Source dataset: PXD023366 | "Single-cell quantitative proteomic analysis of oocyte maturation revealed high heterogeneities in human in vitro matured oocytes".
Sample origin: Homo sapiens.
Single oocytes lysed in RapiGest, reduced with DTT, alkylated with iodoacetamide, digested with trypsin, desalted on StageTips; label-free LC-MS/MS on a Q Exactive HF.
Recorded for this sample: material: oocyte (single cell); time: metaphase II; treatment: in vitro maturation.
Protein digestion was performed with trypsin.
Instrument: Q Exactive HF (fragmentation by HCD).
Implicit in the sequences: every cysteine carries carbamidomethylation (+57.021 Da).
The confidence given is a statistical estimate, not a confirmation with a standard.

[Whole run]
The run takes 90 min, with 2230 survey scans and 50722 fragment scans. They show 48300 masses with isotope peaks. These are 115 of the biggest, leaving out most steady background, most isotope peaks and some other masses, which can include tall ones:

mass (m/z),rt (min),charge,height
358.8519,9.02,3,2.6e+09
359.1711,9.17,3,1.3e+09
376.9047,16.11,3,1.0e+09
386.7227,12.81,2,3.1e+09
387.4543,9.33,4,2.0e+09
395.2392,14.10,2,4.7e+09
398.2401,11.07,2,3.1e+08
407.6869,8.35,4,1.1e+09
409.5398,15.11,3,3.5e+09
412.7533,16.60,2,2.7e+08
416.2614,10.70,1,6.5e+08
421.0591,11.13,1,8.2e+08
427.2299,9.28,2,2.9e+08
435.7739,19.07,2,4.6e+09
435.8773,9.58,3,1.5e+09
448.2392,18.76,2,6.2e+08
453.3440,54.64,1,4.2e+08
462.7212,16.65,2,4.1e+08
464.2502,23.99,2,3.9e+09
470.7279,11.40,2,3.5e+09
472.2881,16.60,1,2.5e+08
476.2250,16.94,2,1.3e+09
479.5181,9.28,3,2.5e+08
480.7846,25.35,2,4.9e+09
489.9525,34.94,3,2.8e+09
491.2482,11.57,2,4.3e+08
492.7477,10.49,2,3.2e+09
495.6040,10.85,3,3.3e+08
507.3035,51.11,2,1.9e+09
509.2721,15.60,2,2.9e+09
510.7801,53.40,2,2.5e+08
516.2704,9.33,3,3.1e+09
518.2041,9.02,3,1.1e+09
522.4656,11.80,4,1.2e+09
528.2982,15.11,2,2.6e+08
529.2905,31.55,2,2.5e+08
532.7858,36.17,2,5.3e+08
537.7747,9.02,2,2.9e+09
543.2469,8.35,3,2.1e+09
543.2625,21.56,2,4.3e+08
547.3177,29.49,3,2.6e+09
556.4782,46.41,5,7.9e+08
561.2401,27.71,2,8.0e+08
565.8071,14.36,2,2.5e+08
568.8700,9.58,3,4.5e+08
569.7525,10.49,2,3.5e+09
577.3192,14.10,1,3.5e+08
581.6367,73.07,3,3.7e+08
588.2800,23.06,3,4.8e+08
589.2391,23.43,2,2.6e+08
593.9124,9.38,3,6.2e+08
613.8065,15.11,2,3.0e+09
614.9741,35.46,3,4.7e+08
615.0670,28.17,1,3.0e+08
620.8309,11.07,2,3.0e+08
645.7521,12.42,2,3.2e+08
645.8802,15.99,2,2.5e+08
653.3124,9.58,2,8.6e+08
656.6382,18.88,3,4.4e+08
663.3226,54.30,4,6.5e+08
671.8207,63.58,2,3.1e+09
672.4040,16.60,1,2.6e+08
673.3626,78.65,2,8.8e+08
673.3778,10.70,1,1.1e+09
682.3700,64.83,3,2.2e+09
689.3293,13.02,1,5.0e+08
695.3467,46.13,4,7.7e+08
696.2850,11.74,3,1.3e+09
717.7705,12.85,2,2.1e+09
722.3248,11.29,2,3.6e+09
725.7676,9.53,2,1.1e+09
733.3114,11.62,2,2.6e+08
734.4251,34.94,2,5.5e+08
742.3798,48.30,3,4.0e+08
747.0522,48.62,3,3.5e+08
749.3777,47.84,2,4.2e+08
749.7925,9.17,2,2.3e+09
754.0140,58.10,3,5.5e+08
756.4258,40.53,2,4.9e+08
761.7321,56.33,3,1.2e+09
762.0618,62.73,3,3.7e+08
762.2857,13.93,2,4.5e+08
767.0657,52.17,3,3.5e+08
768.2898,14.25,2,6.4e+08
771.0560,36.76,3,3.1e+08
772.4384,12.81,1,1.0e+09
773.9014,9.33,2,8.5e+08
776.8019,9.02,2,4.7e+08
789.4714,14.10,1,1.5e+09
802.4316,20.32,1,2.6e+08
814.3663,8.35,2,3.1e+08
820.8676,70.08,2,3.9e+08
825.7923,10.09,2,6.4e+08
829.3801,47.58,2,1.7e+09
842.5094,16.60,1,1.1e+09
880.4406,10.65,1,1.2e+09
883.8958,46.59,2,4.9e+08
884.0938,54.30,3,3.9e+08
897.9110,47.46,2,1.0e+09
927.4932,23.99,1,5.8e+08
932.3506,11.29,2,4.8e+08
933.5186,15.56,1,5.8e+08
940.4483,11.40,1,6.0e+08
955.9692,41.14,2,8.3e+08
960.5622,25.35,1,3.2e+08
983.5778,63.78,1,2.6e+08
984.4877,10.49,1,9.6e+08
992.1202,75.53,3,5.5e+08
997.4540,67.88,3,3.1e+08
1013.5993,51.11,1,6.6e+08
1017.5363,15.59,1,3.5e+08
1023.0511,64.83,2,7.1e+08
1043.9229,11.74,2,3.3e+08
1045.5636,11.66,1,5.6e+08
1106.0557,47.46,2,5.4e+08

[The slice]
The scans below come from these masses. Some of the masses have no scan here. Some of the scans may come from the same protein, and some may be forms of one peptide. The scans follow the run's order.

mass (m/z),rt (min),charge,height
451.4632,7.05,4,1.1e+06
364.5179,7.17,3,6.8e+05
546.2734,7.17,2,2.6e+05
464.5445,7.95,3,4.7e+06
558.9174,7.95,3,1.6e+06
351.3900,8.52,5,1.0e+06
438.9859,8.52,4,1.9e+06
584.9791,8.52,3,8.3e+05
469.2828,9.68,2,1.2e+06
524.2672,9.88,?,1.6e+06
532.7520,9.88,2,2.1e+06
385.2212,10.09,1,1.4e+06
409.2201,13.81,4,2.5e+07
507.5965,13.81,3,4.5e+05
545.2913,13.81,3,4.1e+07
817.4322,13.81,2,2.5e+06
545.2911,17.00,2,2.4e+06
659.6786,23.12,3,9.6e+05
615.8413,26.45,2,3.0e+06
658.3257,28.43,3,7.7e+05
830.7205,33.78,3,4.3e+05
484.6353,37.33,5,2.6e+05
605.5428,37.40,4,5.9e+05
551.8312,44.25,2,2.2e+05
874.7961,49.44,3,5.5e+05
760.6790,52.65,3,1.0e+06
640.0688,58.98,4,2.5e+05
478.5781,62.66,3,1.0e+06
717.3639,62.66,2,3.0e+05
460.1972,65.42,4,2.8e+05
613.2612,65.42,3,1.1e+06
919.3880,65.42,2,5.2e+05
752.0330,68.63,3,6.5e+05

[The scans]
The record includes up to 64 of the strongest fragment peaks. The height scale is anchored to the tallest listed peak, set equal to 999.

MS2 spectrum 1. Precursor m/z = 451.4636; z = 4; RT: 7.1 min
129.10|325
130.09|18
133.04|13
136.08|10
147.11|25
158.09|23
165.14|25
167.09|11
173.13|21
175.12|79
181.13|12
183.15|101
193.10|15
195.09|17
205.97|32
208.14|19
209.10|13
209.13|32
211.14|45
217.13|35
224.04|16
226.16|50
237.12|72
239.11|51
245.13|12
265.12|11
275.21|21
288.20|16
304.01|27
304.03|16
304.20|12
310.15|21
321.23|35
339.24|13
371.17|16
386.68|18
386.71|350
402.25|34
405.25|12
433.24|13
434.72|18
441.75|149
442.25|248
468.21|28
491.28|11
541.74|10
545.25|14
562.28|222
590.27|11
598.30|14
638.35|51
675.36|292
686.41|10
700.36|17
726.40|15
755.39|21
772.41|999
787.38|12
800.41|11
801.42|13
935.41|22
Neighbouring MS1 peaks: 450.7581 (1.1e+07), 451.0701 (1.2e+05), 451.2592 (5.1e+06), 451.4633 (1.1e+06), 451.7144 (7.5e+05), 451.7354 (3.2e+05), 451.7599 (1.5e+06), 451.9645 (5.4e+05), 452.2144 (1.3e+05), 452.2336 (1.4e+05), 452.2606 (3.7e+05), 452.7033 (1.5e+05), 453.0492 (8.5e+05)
Ion assignments:
- y1, 147.11
- y2, 275.21
- y7, 935.41
- y7++, 468.21
- y8++, 541.74
- y9++, 590.27
- b2, 239.11
- b3, 310.15
- b8++, 434.72
- y1-H2O, 129.10
- y1-NH3, 130.09
- imm(C(cam)), 133.04
Candidate: THAGEKPFPCNECKK (probable, 90%)
Protein: Zinc finger protein 840 (ZNF840P, A6NDX5)

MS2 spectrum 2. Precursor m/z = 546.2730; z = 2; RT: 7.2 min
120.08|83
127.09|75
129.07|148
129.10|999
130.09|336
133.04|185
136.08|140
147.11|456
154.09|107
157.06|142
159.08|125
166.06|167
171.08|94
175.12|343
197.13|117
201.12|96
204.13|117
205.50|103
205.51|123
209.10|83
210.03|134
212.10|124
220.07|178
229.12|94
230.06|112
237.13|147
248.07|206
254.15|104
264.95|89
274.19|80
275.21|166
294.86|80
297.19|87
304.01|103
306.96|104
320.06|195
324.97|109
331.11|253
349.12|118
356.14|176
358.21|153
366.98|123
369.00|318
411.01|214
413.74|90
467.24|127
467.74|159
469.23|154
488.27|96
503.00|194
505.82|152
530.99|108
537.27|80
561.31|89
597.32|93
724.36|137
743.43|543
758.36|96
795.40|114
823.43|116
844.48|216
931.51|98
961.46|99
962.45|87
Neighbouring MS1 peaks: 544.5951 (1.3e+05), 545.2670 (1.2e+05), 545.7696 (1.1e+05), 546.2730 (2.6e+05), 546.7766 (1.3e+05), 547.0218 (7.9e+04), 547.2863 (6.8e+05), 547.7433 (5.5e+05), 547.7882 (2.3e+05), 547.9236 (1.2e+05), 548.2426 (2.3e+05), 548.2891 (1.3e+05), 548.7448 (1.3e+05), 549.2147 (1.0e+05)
Ion assignments:
- y1, 147.11
- y2, 275.21
- y6, 743.43
- y7, 844.48
- y8, 931.51
- b2, 248.07
- b3, 349.12
- y1-H2O, 129.10
- y1-NH3, 130.09
- y7-H2O++, 413.74
- b2-H2O, 230.06
- b3-H2O, 331.11
- a1, 133.04
- a2, 220.07
- precursor-H2O++, 537.27
- internal PEE, 356.14
- internal PEEI, 469.23
- internal PEEIK, 597.32
Candidate: CSTPEEIKK (secure, 99%)
Protein: Destrin (DSTN, P60981)

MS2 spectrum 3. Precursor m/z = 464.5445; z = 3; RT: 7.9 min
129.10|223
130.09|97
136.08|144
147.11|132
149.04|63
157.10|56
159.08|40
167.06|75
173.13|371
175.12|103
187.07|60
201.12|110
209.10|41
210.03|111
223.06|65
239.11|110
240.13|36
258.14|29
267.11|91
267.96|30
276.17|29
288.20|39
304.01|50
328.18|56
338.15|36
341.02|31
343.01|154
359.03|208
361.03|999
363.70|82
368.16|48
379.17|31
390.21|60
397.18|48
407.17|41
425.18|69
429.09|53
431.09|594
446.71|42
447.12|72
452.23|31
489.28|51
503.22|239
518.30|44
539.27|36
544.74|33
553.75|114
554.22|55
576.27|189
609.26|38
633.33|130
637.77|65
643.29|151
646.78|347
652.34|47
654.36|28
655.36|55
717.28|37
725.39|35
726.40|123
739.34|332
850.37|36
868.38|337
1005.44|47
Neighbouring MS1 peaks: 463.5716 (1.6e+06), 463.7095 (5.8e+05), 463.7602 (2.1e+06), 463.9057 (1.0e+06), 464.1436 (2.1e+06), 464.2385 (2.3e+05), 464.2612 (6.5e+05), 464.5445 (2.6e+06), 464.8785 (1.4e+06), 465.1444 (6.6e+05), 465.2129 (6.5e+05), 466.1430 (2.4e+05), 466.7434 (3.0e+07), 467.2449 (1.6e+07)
Ion assignments:
- y1, 175.12
- y2, 276.17
- y3, 390.21
- y5, 576.27
- y6, 739.34
- y7, 868.38
- y8, 1005.44
- y8++, 503.22
- y9++, 553.75
- y11++, 646.78
- b2, 157.10
- b11++, 609.26
- y7-H2O, 850.37
- y9-H2O++, 544.74
- y11-H2O++, 637.77
- a2, 129.10
- a3, 258.14
- internal ETH, 368.16
- internal GETH, 425.18
- imm(Y), 136.08
Candidate: VGETHEYGENTR (secure, 99%)
Protein: Zinc finger protein 840 (ZNF840P, A6NDX5)

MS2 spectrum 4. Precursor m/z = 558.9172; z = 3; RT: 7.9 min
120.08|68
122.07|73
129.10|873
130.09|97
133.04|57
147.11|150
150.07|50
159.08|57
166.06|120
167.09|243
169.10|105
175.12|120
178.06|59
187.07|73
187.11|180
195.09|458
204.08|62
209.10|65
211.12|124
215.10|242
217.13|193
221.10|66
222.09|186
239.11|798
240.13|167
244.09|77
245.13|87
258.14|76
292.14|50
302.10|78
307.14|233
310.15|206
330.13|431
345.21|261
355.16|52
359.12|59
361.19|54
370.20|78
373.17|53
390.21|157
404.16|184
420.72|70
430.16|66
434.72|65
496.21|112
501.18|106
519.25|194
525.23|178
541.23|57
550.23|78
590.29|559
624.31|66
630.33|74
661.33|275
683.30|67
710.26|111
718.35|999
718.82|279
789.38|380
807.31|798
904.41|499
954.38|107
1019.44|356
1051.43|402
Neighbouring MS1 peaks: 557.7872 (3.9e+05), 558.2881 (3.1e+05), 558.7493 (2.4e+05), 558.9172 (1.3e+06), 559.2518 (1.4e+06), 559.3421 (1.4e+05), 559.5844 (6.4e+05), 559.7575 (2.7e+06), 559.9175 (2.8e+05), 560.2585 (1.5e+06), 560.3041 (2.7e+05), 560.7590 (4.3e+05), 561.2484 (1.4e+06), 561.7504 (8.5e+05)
Compared with scan 1, this peptide measures about 128.10 Da lighter. The peaks in common include that scan's b2, b3, b8++ and y1. Moved by the same mass, divided by the ion's charge: scan 1's y7 to 807.31 (y6 here), y7++ to 404.16 (y6++ here).
Ion assignments:
- y1, 147.11
- y2, 307.14
- y4, 550.23
- y5, 710.26
- y6, 807.31
- y6++, 404.16
- y7, 954.38
- y8, 1051.43
- y11++, 683.30
- y12++, 718.82
- y13+++, 525.23
- b2, 239.11
- b3, 310.15
- b5, 496.21
- b6, 624.31
- b7++, 361.19
- b8++, 434.72
- y1-H2O, 129.10
- y1-NH3, 130.09
- b2-H2O, 221.10
- b3-H2O, 292.14
- a2, 211.12
- internal PCNE, 501.18
- imm(F), 120.08
- imm(C(cam)), 133.04
Candidate: THAGEKPFPCNECK (secure, 99%)
Protein: Zinc finger protein 840 (ZNF840P, A6NDX5)
Another precursor seems to contribute: VDDAGAAESQR (2+, m/z 559.76): y1 175.12, b2 215.10, b3 330.13, y3 390.21, y4 519.25, y5 590.29, y6 661.33, y7 718.35, y8 789.38, y9 904.41, y10 1019.44

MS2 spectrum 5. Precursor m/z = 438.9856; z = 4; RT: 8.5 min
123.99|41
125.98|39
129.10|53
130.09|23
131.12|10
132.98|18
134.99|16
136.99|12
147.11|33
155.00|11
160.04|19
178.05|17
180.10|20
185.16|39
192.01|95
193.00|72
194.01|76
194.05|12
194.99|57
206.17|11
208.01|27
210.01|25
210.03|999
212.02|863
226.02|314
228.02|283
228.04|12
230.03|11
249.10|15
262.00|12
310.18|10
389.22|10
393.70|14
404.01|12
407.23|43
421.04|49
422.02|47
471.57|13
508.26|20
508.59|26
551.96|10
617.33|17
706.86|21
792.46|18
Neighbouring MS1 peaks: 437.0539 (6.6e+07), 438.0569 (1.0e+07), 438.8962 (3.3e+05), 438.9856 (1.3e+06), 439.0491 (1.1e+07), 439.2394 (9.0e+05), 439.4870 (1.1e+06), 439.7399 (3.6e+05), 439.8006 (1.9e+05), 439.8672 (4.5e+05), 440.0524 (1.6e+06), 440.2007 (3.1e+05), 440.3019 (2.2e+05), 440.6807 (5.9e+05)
Ion assignments:
- y1, 147.11
- y2, 310.18
- y3, 407.23
- y7, 792.46
- y12++, 706.86
- y12+++, 471.57
- y14+++, 551.96
- y1-H2O, 129.10
- y1-NH3, 130.09
- y3-H2O, 389.22
- a2, 185.16
Candidate: VIQHQSMHSGLKPYK (probable, 90%)
Protein: Zinc finger protein 840 (ZNF840P, A6NDX5)

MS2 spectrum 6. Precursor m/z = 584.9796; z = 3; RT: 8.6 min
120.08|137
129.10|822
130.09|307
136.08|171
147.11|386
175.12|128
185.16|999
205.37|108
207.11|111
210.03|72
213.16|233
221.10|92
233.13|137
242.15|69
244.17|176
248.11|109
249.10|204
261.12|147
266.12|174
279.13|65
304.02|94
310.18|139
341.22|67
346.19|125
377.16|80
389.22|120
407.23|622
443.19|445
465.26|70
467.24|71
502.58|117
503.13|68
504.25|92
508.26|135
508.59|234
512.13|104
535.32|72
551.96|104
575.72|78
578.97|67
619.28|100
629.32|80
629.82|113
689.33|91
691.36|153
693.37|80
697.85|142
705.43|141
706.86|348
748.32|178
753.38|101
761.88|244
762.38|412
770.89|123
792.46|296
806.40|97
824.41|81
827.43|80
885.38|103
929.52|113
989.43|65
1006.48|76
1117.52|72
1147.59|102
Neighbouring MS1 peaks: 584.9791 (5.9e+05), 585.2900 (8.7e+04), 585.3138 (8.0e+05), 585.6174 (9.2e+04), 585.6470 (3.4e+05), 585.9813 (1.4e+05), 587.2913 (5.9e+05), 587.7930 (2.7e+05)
Same neutral mass as scan 5, at another charge and at about the same time. Shared peaks include scan 5's y1, y2, y3, y7, y12++ and y14+++.
Ion assignments:
- y1, 147.11
- y2, 310.18
- y3, 407.23
- y4, 535.32
- y6, 705.43
- y7, 792.46
- y8, 929.52
- y8++, 465.26
- y10, 1147.59
- y12++, 706.86
- y13++, 770.89
- y14++, 827.43
- y14+++, 551.96
- b2, 213.16
- b3, 341.22
- b6, 693.37
- b7, 824.41
- y1-H2O, 129.10
- y1-NH3, 130.09
- y3-H2O, 389.22
- y11-H2O++, 629.32
- y11-NH3++, 629.82
- y12-H2O++, 697.85
- y13-H2O++, 761.88
- y13-NH3++, 762.38
- b7-H2O, 806.40
- a2, 185.16
- precursor-H2O+++, 578.97
- internal PY-CO, 233.13
- internal IQ, 242.15
- internal PY, 261.12
- internal QH, 266.12
- imm(Y), 136.08
Candidate: VIQHQSMHSGLKPYK (secure, 99%)
Protein: Zinc finger protein 840 (ZNF840P, A6NDX5)

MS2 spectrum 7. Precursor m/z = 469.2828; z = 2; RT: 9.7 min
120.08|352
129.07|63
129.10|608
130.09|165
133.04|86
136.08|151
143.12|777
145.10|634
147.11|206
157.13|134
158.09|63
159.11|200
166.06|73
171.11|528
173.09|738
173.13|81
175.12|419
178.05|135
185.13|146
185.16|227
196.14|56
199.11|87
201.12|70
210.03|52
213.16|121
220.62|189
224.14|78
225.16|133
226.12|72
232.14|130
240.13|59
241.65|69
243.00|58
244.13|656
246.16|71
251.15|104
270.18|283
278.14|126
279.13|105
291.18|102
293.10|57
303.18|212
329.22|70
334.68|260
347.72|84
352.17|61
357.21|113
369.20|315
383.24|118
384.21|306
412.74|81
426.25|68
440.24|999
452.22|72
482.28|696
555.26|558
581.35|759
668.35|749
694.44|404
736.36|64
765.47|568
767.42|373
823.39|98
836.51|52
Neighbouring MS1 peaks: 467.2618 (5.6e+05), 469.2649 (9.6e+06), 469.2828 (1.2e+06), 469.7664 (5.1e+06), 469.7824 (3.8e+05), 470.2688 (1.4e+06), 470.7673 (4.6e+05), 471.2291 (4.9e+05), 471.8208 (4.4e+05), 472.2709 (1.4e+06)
Ion assignments:
- y1, 175.12
- y2, 232.14
- y3, 369.20
- y4, 482.28
- y4++, 241.65
- y5, 581.35
- y5++, 291.18
- y6, 694.44
- y6++, 347.72
- y7, 765.47
- y7++, 383.24
- y8, 836.51
- b2, 173.09
- b3, 244.13
- b4, 357.21
- y1-NH3, 158.09
- y3-NH3, 352.17
- b3-H2O, 226.12
- a2, 145.10
- a4, 329.22
Candidate: TAALVLHGR (secure, 99%)
Protein: Protein FAM114A2 (FAM114A2, Q9NRY5)

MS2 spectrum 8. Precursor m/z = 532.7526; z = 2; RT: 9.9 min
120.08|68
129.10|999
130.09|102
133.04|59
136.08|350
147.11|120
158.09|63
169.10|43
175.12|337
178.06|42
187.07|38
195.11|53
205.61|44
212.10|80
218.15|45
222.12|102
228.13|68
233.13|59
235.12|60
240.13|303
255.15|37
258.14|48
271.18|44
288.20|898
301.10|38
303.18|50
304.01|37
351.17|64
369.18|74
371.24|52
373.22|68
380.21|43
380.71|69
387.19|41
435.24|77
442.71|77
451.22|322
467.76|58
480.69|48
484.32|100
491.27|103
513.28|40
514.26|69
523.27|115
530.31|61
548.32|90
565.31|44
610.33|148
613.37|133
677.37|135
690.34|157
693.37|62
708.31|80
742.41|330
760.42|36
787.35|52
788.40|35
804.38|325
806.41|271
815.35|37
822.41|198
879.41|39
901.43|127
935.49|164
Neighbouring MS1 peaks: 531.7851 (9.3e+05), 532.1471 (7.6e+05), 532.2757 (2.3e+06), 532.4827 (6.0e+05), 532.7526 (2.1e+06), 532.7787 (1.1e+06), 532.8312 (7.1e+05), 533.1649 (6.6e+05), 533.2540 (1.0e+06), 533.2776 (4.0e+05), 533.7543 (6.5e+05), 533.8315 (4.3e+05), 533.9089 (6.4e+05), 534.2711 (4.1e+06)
Ion assignments:
- y1, 175.12
- y2, 303.18
- y4, 530.31
- y5, 690.34
- y6, 804.38
- y7, 901.43
- y7++, 451.22
- y1-NH3, 158.09
- y4-NH3, 513.28
- y6-NH3, 787.35
- y7-NH3++, 442.71
- a2, 233.13
- imm(C(cam)), 133.04
- imm(Y), 136.08
Candidate: YPNCNIQR (secure, 99%)
Protein: NACHT, LRR and PYD domains-containing protein 14 (NLRP14, Q86W24)

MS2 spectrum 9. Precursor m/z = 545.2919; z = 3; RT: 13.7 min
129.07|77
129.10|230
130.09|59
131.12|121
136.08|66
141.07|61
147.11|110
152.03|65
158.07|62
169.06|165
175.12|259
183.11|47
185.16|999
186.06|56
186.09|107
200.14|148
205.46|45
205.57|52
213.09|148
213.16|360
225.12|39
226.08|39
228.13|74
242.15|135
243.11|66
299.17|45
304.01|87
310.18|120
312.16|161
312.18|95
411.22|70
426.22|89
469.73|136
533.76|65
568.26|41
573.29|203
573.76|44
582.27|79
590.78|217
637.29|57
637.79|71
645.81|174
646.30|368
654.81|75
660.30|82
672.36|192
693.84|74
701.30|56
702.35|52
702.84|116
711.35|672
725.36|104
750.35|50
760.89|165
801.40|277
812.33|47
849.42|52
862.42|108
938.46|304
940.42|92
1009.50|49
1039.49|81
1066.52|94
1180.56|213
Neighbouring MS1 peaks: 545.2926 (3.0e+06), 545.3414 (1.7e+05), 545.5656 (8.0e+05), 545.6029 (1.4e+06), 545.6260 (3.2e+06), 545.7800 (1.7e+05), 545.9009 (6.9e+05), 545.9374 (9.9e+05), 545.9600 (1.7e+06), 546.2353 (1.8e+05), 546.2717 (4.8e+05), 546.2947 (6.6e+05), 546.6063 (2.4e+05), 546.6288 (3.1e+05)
Ion assignments:
- y1, 175.12
- y2, 312.18
- y3, 426.22
- y4, 573.29
- y5, 672.36
- y6, 801.40
- y7, 938.46
- y7++, 469.73
- y8, 1009.50
- y9, 1066.52
- y9++, 533.76
- y10, 1180.56
- y10++, 590.78
- y11++, 654.81
- y12++, 711.35
- y13++, 760.89
- b2, 213.16
- y10-NH3++, 582.27
- y11-H2O++, 645.81
- y11-NH3++, 646.30
- y12-H2O++, 702.35
- y12-NH3++, 702.84
- a2, 185.16
- internal GA, 129.07
- internal LQ, 242.15
- internal QN, 243.11
Candidate: IVLQNGAHEVFNHR (secure, 99%)
Protein: Quinone oxidoreductase (CRYZ, Q08257)

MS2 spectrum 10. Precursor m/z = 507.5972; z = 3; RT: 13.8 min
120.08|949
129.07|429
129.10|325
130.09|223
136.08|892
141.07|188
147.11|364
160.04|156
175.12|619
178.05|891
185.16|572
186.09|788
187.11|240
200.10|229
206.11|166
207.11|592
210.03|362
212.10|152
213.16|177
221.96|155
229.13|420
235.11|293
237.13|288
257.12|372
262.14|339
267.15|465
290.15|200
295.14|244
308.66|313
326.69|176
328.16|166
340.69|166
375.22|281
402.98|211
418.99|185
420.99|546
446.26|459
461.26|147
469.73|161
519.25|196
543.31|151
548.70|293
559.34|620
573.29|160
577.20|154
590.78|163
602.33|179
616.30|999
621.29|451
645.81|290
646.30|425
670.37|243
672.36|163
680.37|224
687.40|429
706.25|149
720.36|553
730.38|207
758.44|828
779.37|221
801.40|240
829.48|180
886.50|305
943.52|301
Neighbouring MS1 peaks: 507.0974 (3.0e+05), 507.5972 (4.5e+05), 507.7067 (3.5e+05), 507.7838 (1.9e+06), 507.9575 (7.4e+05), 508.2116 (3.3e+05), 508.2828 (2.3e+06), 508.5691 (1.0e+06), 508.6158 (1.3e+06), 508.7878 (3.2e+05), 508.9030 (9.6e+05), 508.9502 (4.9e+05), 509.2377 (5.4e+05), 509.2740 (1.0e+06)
Against scan 9, the neutral mass is about 113.08 Da lighter. The two peak together, so the shorter may have broken off the longer in the ion source. Recurring here: that scan's y1, y4, y5, y6, y7++ and y10++.
Ion assignments:
- y1, 175.12
- y4, 573.29
- y5, 672.36
- y6, 801.40
- y7++, 469.73
- y10++, 590.78
- b2, 213.16
- y11-H2O++, 645.81
- y11-NH3++, 646.30
- a2, 185.16
- imm(F), 120.08
Candidate: VLQNGAHEVFNHR (probable, 95%)
Protein: Quinone oxidoreductase (CRYZ, Q08257)

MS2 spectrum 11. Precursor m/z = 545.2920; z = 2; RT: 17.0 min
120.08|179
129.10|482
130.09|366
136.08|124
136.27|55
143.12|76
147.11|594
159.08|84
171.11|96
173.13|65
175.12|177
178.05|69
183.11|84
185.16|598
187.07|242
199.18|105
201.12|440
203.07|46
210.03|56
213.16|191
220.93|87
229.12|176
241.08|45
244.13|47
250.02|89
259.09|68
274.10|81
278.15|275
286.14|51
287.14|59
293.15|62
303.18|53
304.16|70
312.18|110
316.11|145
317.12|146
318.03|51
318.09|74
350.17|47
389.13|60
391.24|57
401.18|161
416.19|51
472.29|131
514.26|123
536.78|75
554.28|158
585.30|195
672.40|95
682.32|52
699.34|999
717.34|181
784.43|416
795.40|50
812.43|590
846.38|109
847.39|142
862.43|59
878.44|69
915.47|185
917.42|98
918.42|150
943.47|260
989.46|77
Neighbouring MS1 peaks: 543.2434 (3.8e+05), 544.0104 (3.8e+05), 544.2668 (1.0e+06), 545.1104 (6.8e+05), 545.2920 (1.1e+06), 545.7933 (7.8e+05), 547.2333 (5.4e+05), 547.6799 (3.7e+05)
Ion assignments:
- y1, 147.11
- y2, 278.15
- y3, 391.24
- b3, 401.18
- b4, 514.26
- b5, 585.30
- b5++, 293.15
- b6, 699.34
- b6++, 350.17
- b7, 812.43
- b8, 943.47
- y1-H2O, 129.10
- y1-NH3, 130.09
- b6-NH3, 682.32
- b7-NH3, 795.40
- a7, 784.43
- a8, 915.47
- precursor-NH3++, 536.78
Candidate: REDLANLMK (secure, 99%)
Protein: NACHT, LRR and PYD domains-containing protein 14 (NLRP14, Q86W24)
Another precursor seems to contribute: IVLDSDAAEYGGHQR (3+, m/z 544.26): y1 175.12, b2 213.16, y2 303.18, y5 554.28, y6 717.34, y7 846.38, y8 917.42

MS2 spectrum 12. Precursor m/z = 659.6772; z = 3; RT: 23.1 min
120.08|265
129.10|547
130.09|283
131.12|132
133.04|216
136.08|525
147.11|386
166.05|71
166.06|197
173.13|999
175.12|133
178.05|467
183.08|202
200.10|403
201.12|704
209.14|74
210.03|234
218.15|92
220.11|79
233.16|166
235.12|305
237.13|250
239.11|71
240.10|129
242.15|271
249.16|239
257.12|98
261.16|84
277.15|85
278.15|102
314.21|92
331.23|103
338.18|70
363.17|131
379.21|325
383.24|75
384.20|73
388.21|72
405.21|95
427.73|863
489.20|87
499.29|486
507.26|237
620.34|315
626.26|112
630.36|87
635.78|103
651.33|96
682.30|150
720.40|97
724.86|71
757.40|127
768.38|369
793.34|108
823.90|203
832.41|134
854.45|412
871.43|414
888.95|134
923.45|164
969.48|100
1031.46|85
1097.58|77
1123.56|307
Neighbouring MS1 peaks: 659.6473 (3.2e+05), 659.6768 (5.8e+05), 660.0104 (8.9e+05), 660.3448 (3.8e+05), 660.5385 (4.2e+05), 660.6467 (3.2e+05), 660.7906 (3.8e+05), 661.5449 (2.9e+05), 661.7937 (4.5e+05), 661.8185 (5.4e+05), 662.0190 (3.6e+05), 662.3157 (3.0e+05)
Ion assignments:
- y1, 147.11
- y2, 278.15
- y4, 507.26
- y5, 620.34
- y6, 757.40
- y6++, 379.21
- y7, 854.45
- y7++, 427.73
- y8, 969.48
- y9, 1097.58
- y12++, 724.86
- y13++, 768.38
- y14++, 832.41
- y15++, 888.95
- b2, 201.12
- b3, 314.21
- b10, 1123.56
- y1-H2O, 129.10
- y1-NH3, 130.09
- y14-NH3++, 823.90
- a2, 173.13
- internal PH, 235.12
- internal LQ, 242.15
- imm(Y), 136.08
Candidate: SLLQSTSYKDPHLTQMK (secure, 99%)
Protein: NACHT, LRR and PYD domains-containing protein 14 (NLRP14, Q86W24)

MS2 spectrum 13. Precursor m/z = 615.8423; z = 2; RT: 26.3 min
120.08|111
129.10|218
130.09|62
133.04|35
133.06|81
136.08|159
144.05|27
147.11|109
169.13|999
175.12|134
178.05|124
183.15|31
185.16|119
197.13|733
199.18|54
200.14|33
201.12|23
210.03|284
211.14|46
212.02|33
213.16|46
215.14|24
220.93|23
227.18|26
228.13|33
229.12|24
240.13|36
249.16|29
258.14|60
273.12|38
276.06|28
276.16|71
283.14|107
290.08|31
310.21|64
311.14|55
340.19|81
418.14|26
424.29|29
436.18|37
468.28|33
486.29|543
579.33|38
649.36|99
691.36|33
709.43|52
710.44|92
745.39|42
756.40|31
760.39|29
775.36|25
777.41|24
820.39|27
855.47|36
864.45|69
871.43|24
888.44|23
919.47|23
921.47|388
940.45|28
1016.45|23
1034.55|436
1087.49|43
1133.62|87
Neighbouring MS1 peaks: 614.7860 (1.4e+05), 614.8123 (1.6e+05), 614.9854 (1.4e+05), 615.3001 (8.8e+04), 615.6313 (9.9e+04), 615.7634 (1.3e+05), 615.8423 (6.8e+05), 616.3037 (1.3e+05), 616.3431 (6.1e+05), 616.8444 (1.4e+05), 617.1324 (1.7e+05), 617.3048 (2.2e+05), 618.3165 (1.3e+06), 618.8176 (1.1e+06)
Ion assignments:
- y1, 147.11
- y2, 276.16
- y4, 486.29
- y5, 649.36
- y6, 777.41
- y7, 864.45
- y8, 921.47
- y9, 1034.55
- y10, 1133.62
- b2, 197.13
- b3, 310.21
- b7, 745.39
- y1-H2O, 129.10
- y1-NH3, 130.09
- y2-H2O, 258.14
- y4-H2O, 468.28
- y6-NH3, 760.39
- a2, 169.13
- internal PL-CO, 183.15
- internal VI-CO, 185.16
- internal PL, 211.14
- internal VI, 213.16
- internal GSQ, 273.12
- internal PLE, 340.19
- internal GSQY, 436.18
- imm(Y), 136.08
Candidate: PVIGSQYPLEK (secure, 99%)
Protein: Quinone oxidoreductase (CRYZ, Q08257)

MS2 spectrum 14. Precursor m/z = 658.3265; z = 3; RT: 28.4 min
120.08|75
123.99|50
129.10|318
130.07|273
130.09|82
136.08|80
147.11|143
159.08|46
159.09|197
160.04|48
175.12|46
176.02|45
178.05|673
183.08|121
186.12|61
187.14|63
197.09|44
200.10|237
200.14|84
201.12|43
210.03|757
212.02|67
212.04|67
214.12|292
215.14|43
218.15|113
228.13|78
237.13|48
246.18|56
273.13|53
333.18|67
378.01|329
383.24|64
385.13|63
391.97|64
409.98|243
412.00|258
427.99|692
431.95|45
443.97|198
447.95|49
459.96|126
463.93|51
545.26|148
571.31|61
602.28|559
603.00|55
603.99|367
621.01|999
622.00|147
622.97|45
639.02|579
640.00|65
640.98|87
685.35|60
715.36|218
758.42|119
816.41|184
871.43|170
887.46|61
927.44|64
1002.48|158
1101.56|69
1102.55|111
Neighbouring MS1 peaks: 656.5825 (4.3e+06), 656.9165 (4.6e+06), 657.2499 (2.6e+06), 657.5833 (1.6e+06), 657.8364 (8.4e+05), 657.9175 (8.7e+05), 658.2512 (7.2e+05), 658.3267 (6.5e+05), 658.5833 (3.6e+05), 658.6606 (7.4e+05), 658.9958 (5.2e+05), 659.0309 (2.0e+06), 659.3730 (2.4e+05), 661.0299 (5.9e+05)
Ion assignments:
- y1, 147.11
- y2, 218.15
- y3, 333.18
- y5, 545.26
- y5++, 273.13
- y6, 602.28
- y7, 715.36
- y8, 816.41
- b2, 200.14
- b5, 571.31
- b6, 685.35
- b7, 871.43
- y1-H2O, 129.10
- y1-NH3, 130.09
- y2-NH3, 201.12
- y9-NH3, 927.44
- internal GPDD, 385.13
- imm(W), 159.09
Candidate: AKEEINWSAQTIGPDDAK (secure, 99%)
Protein: NACHT, LRR and PYD domains-containing protein 14 (NLRP14, Q86W24)
Another precursor seems to contribute: VNVDEVGGEALGR (2+, m/z 657.84): y1 175.12, b2 214.12, y8 758.42, y9 887.46, y10 1002.48, y11 1101.56

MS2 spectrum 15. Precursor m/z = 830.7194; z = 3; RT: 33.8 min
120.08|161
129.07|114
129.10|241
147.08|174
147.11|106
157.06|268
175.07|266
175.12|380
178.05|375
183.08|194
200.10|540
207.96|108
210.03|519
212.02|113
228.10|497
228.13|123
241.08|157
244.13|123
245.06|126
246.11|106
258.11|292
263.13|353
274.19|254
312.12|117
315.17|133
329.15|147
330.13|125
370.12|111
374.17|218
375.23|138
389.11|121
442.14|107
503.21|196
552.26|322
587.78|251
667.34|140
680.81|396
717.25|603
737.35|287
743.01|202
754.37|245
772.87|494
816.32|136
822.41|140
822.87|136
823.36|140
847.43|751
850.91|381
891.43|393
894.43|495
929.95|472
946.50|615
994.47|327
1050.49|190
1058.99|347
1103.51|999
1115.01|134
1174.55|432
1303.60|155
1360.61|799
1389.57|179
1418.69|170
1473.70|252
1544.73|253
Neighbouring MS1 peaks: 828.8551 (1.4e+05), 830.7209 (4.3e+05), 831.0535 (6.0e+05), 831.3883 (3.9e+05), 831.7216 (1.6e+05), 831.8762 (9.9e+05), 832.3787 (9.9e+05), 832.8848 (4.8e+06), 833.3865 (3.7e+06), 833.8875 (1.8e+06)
Ion assignments:
- y1, 175.12
- y3, 375.23
- y5, 667.34
- y6, 754.37
- y7, 891.43
- y9, 1103.51
- y9++, 552.26
- y10, 1174.55
- y10++, 587.78
- y11, 1303.60
- y12, 1360.61
- y12++, 680.81
- y13, 1473.70
- y13++, 737.35
- y14, 1544.73
- y14++, 772.87
- y15++, 822.41
- y16++, 850.91
- y17++, 894.43
- y18++, 929.95
- y19++, 994.47
- y20++, 1058.99
- b2, 175.07
- b3, 246.11
- b4, 374.17
- b5, 503.21
- y4-NH3++, 244.13
- b2-H2O, 157.06
- b3-H2O, 228.10
- a2, 147.08
- internal AQ, 200.10
- internal GVA, 228.13
- internal QE, 258.11
- internal EEA-H2O, 312.12
- internal ASGV, 315.17
- internal AQE, 329.15
- internal EEA, 330.13
Candidate: SSAQEEASGVALGEAPDHSYESLR (secure, 99%)
Protein: Delta(3,5)-Delta(2,4)-dienoyl-CoA isomerase, mitochondrial (ECH1, Q13011)

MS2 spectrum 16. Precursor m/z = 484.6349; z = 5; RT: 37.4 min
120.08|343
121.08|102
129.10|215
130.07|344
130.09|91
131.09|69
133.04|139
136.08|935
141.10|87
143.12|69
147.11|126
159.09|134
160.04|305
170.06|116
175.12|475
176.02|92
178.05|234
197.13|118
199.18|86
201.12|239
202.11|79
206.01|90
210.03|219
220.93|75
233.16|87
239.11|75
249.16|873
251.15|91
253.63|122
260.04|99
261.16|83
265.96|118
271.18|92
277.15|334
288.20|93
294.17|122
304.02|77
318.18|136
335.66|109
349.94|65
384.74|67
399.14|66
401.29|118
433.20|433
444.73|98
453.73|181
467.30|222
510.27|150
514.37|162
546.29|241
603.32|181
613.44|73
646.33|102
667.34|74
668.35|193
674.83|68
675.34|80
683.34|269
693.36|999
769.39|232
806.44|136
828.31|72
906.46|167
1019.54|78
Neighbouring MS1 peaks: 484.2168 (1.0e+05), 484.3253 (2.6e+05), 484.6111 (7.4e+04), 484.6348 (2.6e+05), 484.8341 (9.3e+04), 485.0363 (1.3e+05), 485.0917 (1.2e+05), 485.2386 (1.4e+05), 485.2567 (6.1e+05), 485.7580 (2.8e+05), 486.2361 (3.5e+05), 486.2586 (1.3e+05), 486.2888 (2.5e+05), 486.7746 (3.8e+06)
Ion assignments:
- y1, 175.12
- y2, 288.20
- y5, 668.35
- y6, 769.39
- y7, 906.46
- y7++, 453.73
- y8, 1019.54
- y8++, 510.27
- y10++, 603.32
- y11++, 683.34
- y2-NH3, 271.18
- y7-H2O++, 444.73
- y11-NH3++, 674.83
- b2-H2O, 197.13
- internal THC, 399.14
- imm(C(cam)), 133.04
- imm(W), 159.09
Candidate: ITHCWQDLCSVLHTNEHLR (probable, 90%)
Protein: NACHT, LRR and PYD domains-containing protein 14 (NLRP14, Q86W24)

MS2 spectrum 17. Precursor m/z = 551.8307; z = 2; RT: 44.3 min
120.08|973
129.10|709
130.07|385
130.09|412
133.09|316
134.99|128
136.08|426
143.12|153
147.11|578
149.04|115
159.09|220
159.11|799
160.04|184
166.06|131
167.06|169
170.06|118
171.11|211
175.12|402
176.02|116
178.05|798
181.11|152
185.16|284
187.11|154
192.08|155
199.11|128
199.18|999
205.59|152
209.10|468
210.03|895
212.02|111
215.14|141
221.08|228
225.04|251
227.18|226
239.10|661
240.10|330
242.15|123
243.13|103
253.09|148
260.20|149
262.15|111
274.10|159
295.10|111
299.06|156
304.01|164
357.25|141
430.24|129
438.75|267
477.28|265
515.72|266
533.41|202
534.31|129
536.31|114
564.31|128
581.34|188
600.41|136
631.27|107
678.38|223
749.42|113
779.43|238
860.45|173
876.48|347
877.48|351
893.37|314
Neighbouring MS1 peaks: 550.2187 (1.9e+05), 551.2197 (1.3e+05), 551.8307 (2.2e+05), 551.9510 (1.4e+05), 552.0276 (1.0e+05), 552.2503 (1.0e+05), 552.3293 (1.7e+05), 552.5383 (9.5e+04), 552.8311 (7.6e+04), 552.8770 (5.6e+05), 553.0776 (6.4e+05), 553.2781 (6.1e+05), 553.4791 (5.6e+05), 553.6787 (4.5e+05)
Ion assignments:
- y1, 147.11
- y2, 260.20
- y3, 357.25
- y6, 678.38
- y7, 779.43
- y8, 876.48
- y8++, 438.75
- b2, 227.18
- y1-H2O, 129.10
- y1-NH3, 130.09
- y8-NH3++, 430.24
- a2, 199.18
- imm(F), 120.08
Candidate: LIPTSFSPLK (secure, 99%)
Protein: Protein NipSnap homolog 3A (NIPSNAP3A, Q9UFN0)

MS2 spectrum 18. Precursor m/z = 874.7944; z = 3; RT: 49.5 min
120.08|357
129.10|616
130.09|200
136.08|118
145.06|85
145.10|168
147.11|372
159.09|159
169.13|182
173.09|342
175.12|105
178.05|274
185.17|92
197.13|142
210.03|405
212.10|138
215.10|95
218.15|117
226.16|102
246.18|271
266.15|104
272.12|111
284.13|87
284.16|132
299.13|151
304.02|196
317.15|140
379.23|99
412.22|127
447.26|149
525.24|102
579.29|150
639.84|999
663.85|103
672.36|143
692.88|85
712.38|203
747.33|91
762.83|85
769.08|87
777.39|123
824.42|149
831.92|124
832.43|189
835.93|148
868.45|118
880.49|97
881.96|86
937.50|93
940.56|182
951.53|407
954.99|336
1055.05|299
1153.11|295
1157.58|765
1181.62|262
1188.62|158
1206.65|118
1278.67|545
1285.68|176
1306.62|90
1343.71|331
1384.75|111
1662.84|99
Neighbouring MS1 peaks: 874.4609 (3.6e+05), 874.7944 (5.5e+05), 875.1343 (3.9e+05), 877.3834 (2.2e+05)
Ion assignments:
- y1, 147.11
- y2, 246.18
- y7, 824.42
- y8, 937.50
- y10, 1181.62
- y11, 1278.67
- y11++, 639.84
- y15++, 835.93
- b2, 226.16
- b4, 412.22
- b8, 880.49
- b9, 951.53
- b12, 1206.65
- b13, 1343.71
- b13++, 672.36
- y1-H2O, 129.10
- y1-NH3, 130.09
- precursor-H2O+++, 868.45
- internal PAD, 284.13
- imm(F), 120.08
Candidate: KPADLQNLAPGTHPPFITFNSEVK with an M+1 precursor (probable, 90%)
Protein: Chloride intracellular channel protein 4 (CLIC4, Q9Y696)

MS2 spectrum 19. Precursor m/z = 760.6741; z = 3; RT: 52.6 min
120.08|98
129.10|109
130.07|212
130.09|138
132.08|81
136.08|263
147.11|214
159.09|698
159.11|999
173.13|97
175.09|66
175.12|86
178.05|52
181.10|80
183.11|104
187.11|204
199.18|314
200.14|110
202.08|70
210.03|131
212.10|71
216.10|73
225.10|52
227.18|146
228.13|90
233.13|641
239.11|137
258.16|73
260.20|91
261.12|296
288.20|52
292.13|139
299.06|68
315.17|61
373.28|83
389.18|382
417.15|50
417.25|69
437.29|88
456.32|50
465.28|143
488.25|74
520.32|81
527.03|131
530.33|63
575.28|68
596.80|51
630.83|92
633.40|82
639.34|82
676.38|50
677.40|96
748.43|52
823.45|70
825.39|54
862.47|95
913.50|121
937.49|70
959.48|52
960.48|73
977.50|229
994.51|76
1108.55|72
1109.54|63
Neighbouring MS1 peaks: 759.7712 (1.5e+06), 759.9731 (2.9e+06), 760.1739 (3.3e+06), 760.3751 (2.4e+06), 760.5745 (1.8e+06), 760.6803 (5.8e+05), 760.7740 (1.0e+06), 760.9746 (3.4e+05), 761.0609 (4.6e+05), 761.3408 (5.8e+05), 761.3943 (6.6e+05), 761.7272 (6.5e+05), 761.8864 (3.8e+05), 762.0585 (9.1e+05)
Ion assignments: none
Candidate: not identified

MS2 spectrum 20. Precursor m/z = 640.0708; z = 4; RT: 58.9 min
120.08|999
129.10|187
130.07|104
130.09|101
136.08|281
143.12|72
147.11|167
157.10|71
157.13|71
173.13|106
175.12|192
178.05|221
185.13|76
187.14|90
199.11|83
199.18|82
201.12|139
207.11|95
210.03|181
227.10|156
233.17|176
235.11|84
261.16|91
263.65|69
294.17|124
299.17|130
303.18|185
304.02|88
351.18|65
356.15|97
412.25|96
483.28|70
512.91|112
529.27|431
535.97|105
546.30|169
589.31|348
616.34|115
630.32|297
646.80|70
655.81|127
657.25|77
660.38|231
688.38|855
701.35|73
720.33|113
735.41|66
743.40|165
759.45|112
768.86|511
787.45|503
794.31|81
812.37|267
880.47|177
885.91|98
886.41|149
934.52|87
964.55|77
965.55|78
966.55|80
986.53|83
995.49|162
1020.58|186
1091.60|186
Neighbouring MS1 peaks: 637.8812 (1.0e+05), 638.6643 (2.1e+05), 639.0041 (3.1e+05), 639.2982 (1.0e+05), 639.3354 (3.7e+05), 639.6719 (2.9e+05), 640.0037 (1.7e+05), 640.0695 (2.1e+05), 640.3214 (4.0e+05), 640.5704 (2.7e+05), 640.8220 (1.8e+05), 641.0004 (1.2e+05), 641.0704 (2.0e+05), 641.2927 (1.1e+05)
Ion assignments:
- y1, 175.12
- y2, 303.18
- y4, 529.27
- y5, 630.32
- y6, 743.40
- y7, 880.47
- y8, 995.49
- y10++, 655.81
- y11++, 720.33
- y12++, 768.86
- y12+++, 512.91
- y13++, 812.37
- y14++, 885.91
- b5, 589.31
- b6, 688.38
- b7, 787.45
- b8, 934.52
- y10-H2O++, 646.80
- a6, 660.38
- a7, 759.45
- internal TP, 199.11
- internal FS-CO, 207.11
- internal PE, 227.10
- internal FS, 235.11
- internal PEE, 356.15
- internal PEEWD, 657.25
- internal PEEWDH, 794.31
- imm(F), 120.08
- y14++ iso1, 886.41
Candidate: FRDVAVVFSPEEWDHLTPEQR (secure, 99%)
Protein: Zinc finger protein 840 (ZNF840P, A6NDX5)

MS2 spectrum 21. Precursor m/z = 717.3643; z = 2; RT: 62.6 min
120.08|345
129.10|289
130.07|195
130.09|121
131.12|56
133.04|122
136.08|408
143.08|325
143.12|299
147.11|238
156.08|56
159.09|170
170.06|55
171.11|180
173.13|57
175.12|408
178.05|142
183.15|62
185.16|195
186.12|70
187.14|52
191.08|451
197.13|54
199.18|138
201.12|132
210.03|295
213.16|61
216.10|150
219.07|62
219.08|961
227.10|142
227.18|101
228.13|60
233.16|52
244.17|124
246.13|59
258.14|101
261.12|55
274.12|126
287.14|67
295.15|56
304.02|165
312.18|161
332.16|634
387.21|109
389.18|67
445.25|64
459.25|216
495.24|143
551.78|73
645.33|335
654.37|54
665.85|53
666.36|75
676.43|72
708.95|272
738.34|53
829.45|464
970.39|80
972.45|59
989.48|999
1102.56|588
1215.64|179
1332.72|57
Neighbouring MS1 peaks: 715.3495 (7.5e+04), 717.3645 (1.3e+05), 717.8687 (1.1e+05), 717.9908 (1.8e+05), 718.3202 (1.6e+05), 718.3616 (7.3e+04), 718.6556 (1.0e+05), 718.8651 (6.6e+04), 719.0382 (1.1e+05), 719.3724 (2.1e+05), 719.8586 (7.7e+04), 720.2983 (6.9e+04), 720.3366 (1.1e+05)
Ion assignments:
- y1, 175.12
- y2, 312.18
- y3, 459.25
- y4, 645.33
- y6, 829.45
- y7, 989.48
- y7++, 495.24
- y8, 1102.56
- y8++, 551.78
- y9, 1215.64
- b2, 219.08
- b3, 332.16
- b4, 445.25
- y2-NH3, 295.15
- y7-NH3, 972.45
- a2, 191.08
- internal LL-CO, 199.18
- internal LL, 227.18
- internal LC-CO, 246.13
- internal LC, 274.12
- internal LLC, 387.21
- imm(F), 120.08
- imm(C(cam)), 133.04
- imm(W), 159.09
Candidate: SMLLCLAWFHR (secure, 99%)
Protein: Oocyte-expressed protein homolog (OOEP, A6NGQ2)

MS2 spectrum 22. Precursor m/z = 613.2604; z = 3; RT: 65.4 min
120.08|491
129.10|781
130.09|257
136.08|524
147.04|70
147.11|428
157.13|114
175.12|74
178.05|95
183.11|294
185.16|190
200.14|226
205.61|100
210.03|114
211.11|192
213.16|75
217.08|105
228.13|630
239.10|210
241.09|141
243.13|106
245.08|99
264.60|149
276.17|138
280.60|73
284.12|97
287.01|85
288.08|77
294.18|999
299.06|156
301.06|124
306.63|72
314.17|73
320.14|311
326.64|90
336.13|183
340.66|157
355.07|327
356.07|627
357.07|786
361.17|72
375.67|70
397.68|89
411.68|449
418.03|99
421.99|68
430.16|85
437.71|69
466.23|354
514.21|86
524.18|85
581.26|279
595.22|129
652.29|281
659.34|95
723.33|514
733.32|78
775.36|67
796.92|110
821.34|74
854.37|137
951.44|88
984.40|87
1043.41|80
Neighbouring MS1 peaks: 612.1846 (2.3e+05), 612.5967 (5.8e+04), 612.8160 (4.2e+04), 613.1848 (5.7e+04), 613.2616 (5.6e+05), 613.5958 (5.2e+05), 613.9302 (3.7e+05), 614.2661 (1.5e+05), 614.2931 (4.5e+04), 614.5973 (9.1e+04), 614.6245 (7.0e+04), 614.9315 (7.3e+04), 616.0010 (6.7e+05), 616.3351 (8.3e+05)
Ion assignments:
- y1, 147.11
- y2, 294.18
- y4, 466.23
- y5, 581.26
- y6, 652.29
- y7, 723.33
- y8, 854.37
- b2, 228.13
- b7, 821.34
- b8, 984.40
- y1-H2O, 129.10
- y1-NH3, 130.09
- y2-H2O, 276.17
- b2-NH3, 211.11
- a2, 200.14
- internal DGD, 288.08
- imm(F), 120.08
- imm(Y), 136.08
Candidate: LNLEAINYMAADGDFK + an iron(III) ion in place of three protons (+52.911 Da) (site open) (probable, 90%)
Protein: Galectin-1 (LGALS1, P09382)

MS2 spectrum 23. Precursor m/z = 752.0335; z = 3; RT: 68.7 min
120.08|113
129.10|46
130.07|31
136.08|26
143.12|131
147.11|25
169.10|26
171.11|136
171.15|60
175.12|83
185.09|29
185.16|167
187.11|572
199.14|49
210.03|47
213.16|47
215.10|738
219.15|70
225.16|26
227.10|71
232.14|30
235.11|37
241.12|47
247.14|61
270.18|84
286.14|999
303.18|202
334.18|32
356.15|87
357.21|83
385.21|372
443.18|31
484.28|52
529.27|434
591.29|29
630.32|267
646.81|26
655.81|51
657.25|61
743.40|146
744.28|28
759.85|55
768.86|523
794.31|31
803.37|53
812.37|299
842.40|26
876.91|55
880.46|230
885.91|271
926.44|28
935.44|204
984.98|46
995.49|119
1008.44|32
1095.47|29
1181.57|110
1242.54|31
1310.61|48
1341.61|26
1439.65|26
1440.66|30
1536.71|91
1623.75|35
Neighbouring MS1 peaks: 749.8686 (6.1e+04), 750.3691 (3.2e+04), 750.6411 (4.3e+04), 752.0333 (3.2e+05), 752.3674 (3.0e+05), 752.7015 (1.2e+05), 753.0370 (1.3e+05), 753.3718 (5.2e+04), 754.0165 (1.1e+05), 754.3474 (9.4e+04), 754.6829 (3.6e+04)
Compared with scan 20, the neutral mass is about 303.18 Da lighter. Recurring here: scan 20's y5, y6, y7, y8, y10++, y12++, y13++ and y14++. Moved by the same mass: scan 20's b5 to 286.14 (b3 here), b6 to 385.21 (b4 here), b7 to 484.28 (b5 here).
Ion assignments:
- y1, 175.12
- y2, 303.18
- y4, 529.27
- y5, 630.32
- y6, 743.40
- y7, 880.46
- y8, 995.49
- y9, 1181.57
- y9++, 591.29
- y10, 1310.61
- y10++, 655.81
- y11, 1439.65
- y12, 1536.71
- y12++, 768.86
- y13, 1623.75
- y13++, 812.37
- y14++, 885.91
- y15++, 935.44
- y16++, 984.98
- b2, 215.10
- b3, 286.14
- b4, 385.21
- b5, 484.28
- y10-H2O++, 646.81
- y12-H2O++, 759.85
- y13-H2O++, 803.37
- y14-H2O++, 876.91
- y15-H2O++, 926.44
- a2, 187.11
- a4, 357.21
- internal VA-CO, 143.12
- internal VA, 171.11
- internal VV-CO, 171.15
- internal SP, 185.09
- internal VV, 199.14
- internal VF-CO, 219.15
- internal PE, 227.10
- internal FS, 235.11
- internal VF, 247.14
- internal VAV, 270.18
- internal VFS, 334.18
- internal PEE, 356.15
- internal SPEE, 443.18
- internal PEEWD, 657.25
- internal PEEWDH, 794.31
- imm(F), 120.08
- y11 iso1, 1440.66
Candidate: DVAVVFSPEEWDHLTPEQR (secure, 99%)
Protein: Zinc finger protein 840 (ZNF840P, A6NDX5)

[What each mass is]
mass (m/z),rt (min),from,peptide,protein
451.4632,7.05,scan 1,THAGEKPFPCNECKK,ZNF840P
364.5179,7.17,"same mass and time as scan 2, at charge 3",CSTPEEIKK,DSTN
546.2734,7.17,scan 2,CSTPEEIKK,DSTN
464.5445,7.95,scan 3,VGETHEYGENTR,ZNF840P
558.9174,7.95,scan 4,THAGEKPFPCNECK,ZNF840P
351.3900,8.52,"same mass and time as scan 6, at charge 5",VIQHQSMHSGLKPYK,ZNF840P
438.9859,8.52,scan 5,VIQHQSMHSGLKPYK,ZNF840P
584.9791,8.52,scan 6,VIQHQSMHSGLKPYK,ZNF840P
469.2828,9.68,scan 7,TAALVLHGR,FAM114A2
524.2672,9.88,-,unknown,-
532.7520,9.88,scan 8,YPNCNIQR,NLRP14
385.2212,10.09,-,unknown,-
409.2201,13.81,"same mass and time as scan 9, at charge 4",IVLQNGAHEVFNHR,CRYZ
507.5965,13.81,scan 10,VLQNGAHEVFNHR,CRYZ
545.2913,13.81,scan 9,IVLQNGAHEVFNHR,CRYZ
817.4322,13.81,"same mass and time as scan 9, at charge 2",IVLQNGAHEVFNHR,CRYZ
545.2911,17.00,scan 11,REDLANLMK,NLRP14
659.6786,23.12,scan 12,SLLQSTSYKDPHLTQMK,NLRP14
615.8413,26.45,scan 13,PVIGSQYPLEK,CRYZ
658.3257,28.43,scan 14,AKEEINWSAQTIGPDDAK,NLRP14
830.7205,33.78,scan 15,SSAQEEASGVALGEAPDHSYESLR,ECH1
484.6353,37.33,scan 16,ITHCWQDLCSVLHTNEHLR,NLRP14
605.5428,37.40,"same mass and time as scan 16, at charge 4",ITHCWQDLCSVLHTNEHLR,NLRP14
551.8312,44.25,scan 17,LIPTSFSPLK,NIPSNAP3A
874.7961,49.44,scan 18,KPADLQNLAPGTHPPFITFNSEVK with an M+1 precursor,CLIC4
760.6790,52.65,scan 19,unknown,-
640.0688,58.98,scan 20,FRDVAVVFSPEEWDHLTPEQR,ZNF840P
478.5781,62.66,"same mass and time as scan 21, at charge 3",SMLLCLAWFHR,OOEP
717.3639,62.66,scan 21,SMLLCLAWFHR,OOEP
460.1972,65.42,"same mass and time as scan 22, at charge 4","LNLEAINYMAADGDFK and an iron(III) ion in place of three protons (+52.911 Da), position not fixed by the fragments",LGALS1
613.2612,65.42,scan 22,LNLEAINYMAADGDFK + an iron(III) ion in place of three protons (+52.911 Da) (site open),LGALS1
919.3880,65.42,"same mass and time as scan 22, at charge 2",LNLEAINYMAADGDFK with an iron(III) ion in place of three protons (+52.911 Da); the site is not settled,LGALS1
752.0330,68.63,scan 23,DVAVVFSPEEWDHLTPEQR,ZNF840P

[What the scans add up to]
- Scans 1, 3, 4, 5, 6, 20 and 23: 6 peptides of Zinc finger protein 840 (ZNF840P, A6NDX5). These scans cover residues 44-64, 175-186, 222-236 and 542-556 of its 716 residues.
- Scans 8, 11, 12, 14 and 16: 5 peptides of NACHT, LRR and PYD domains-containing protein 14 (NLRP14, Q86W24). These scans cover residues 55-63, 91-108, 513-529, 658-676 and 983-990 of its 1093 residues.
- Scans 9, 10 and 13: 3 peptides of Quinone oxidoreductase (CRYZ, Q08257). These scans cover residues 188-201 and 297-307 of its 329 residues.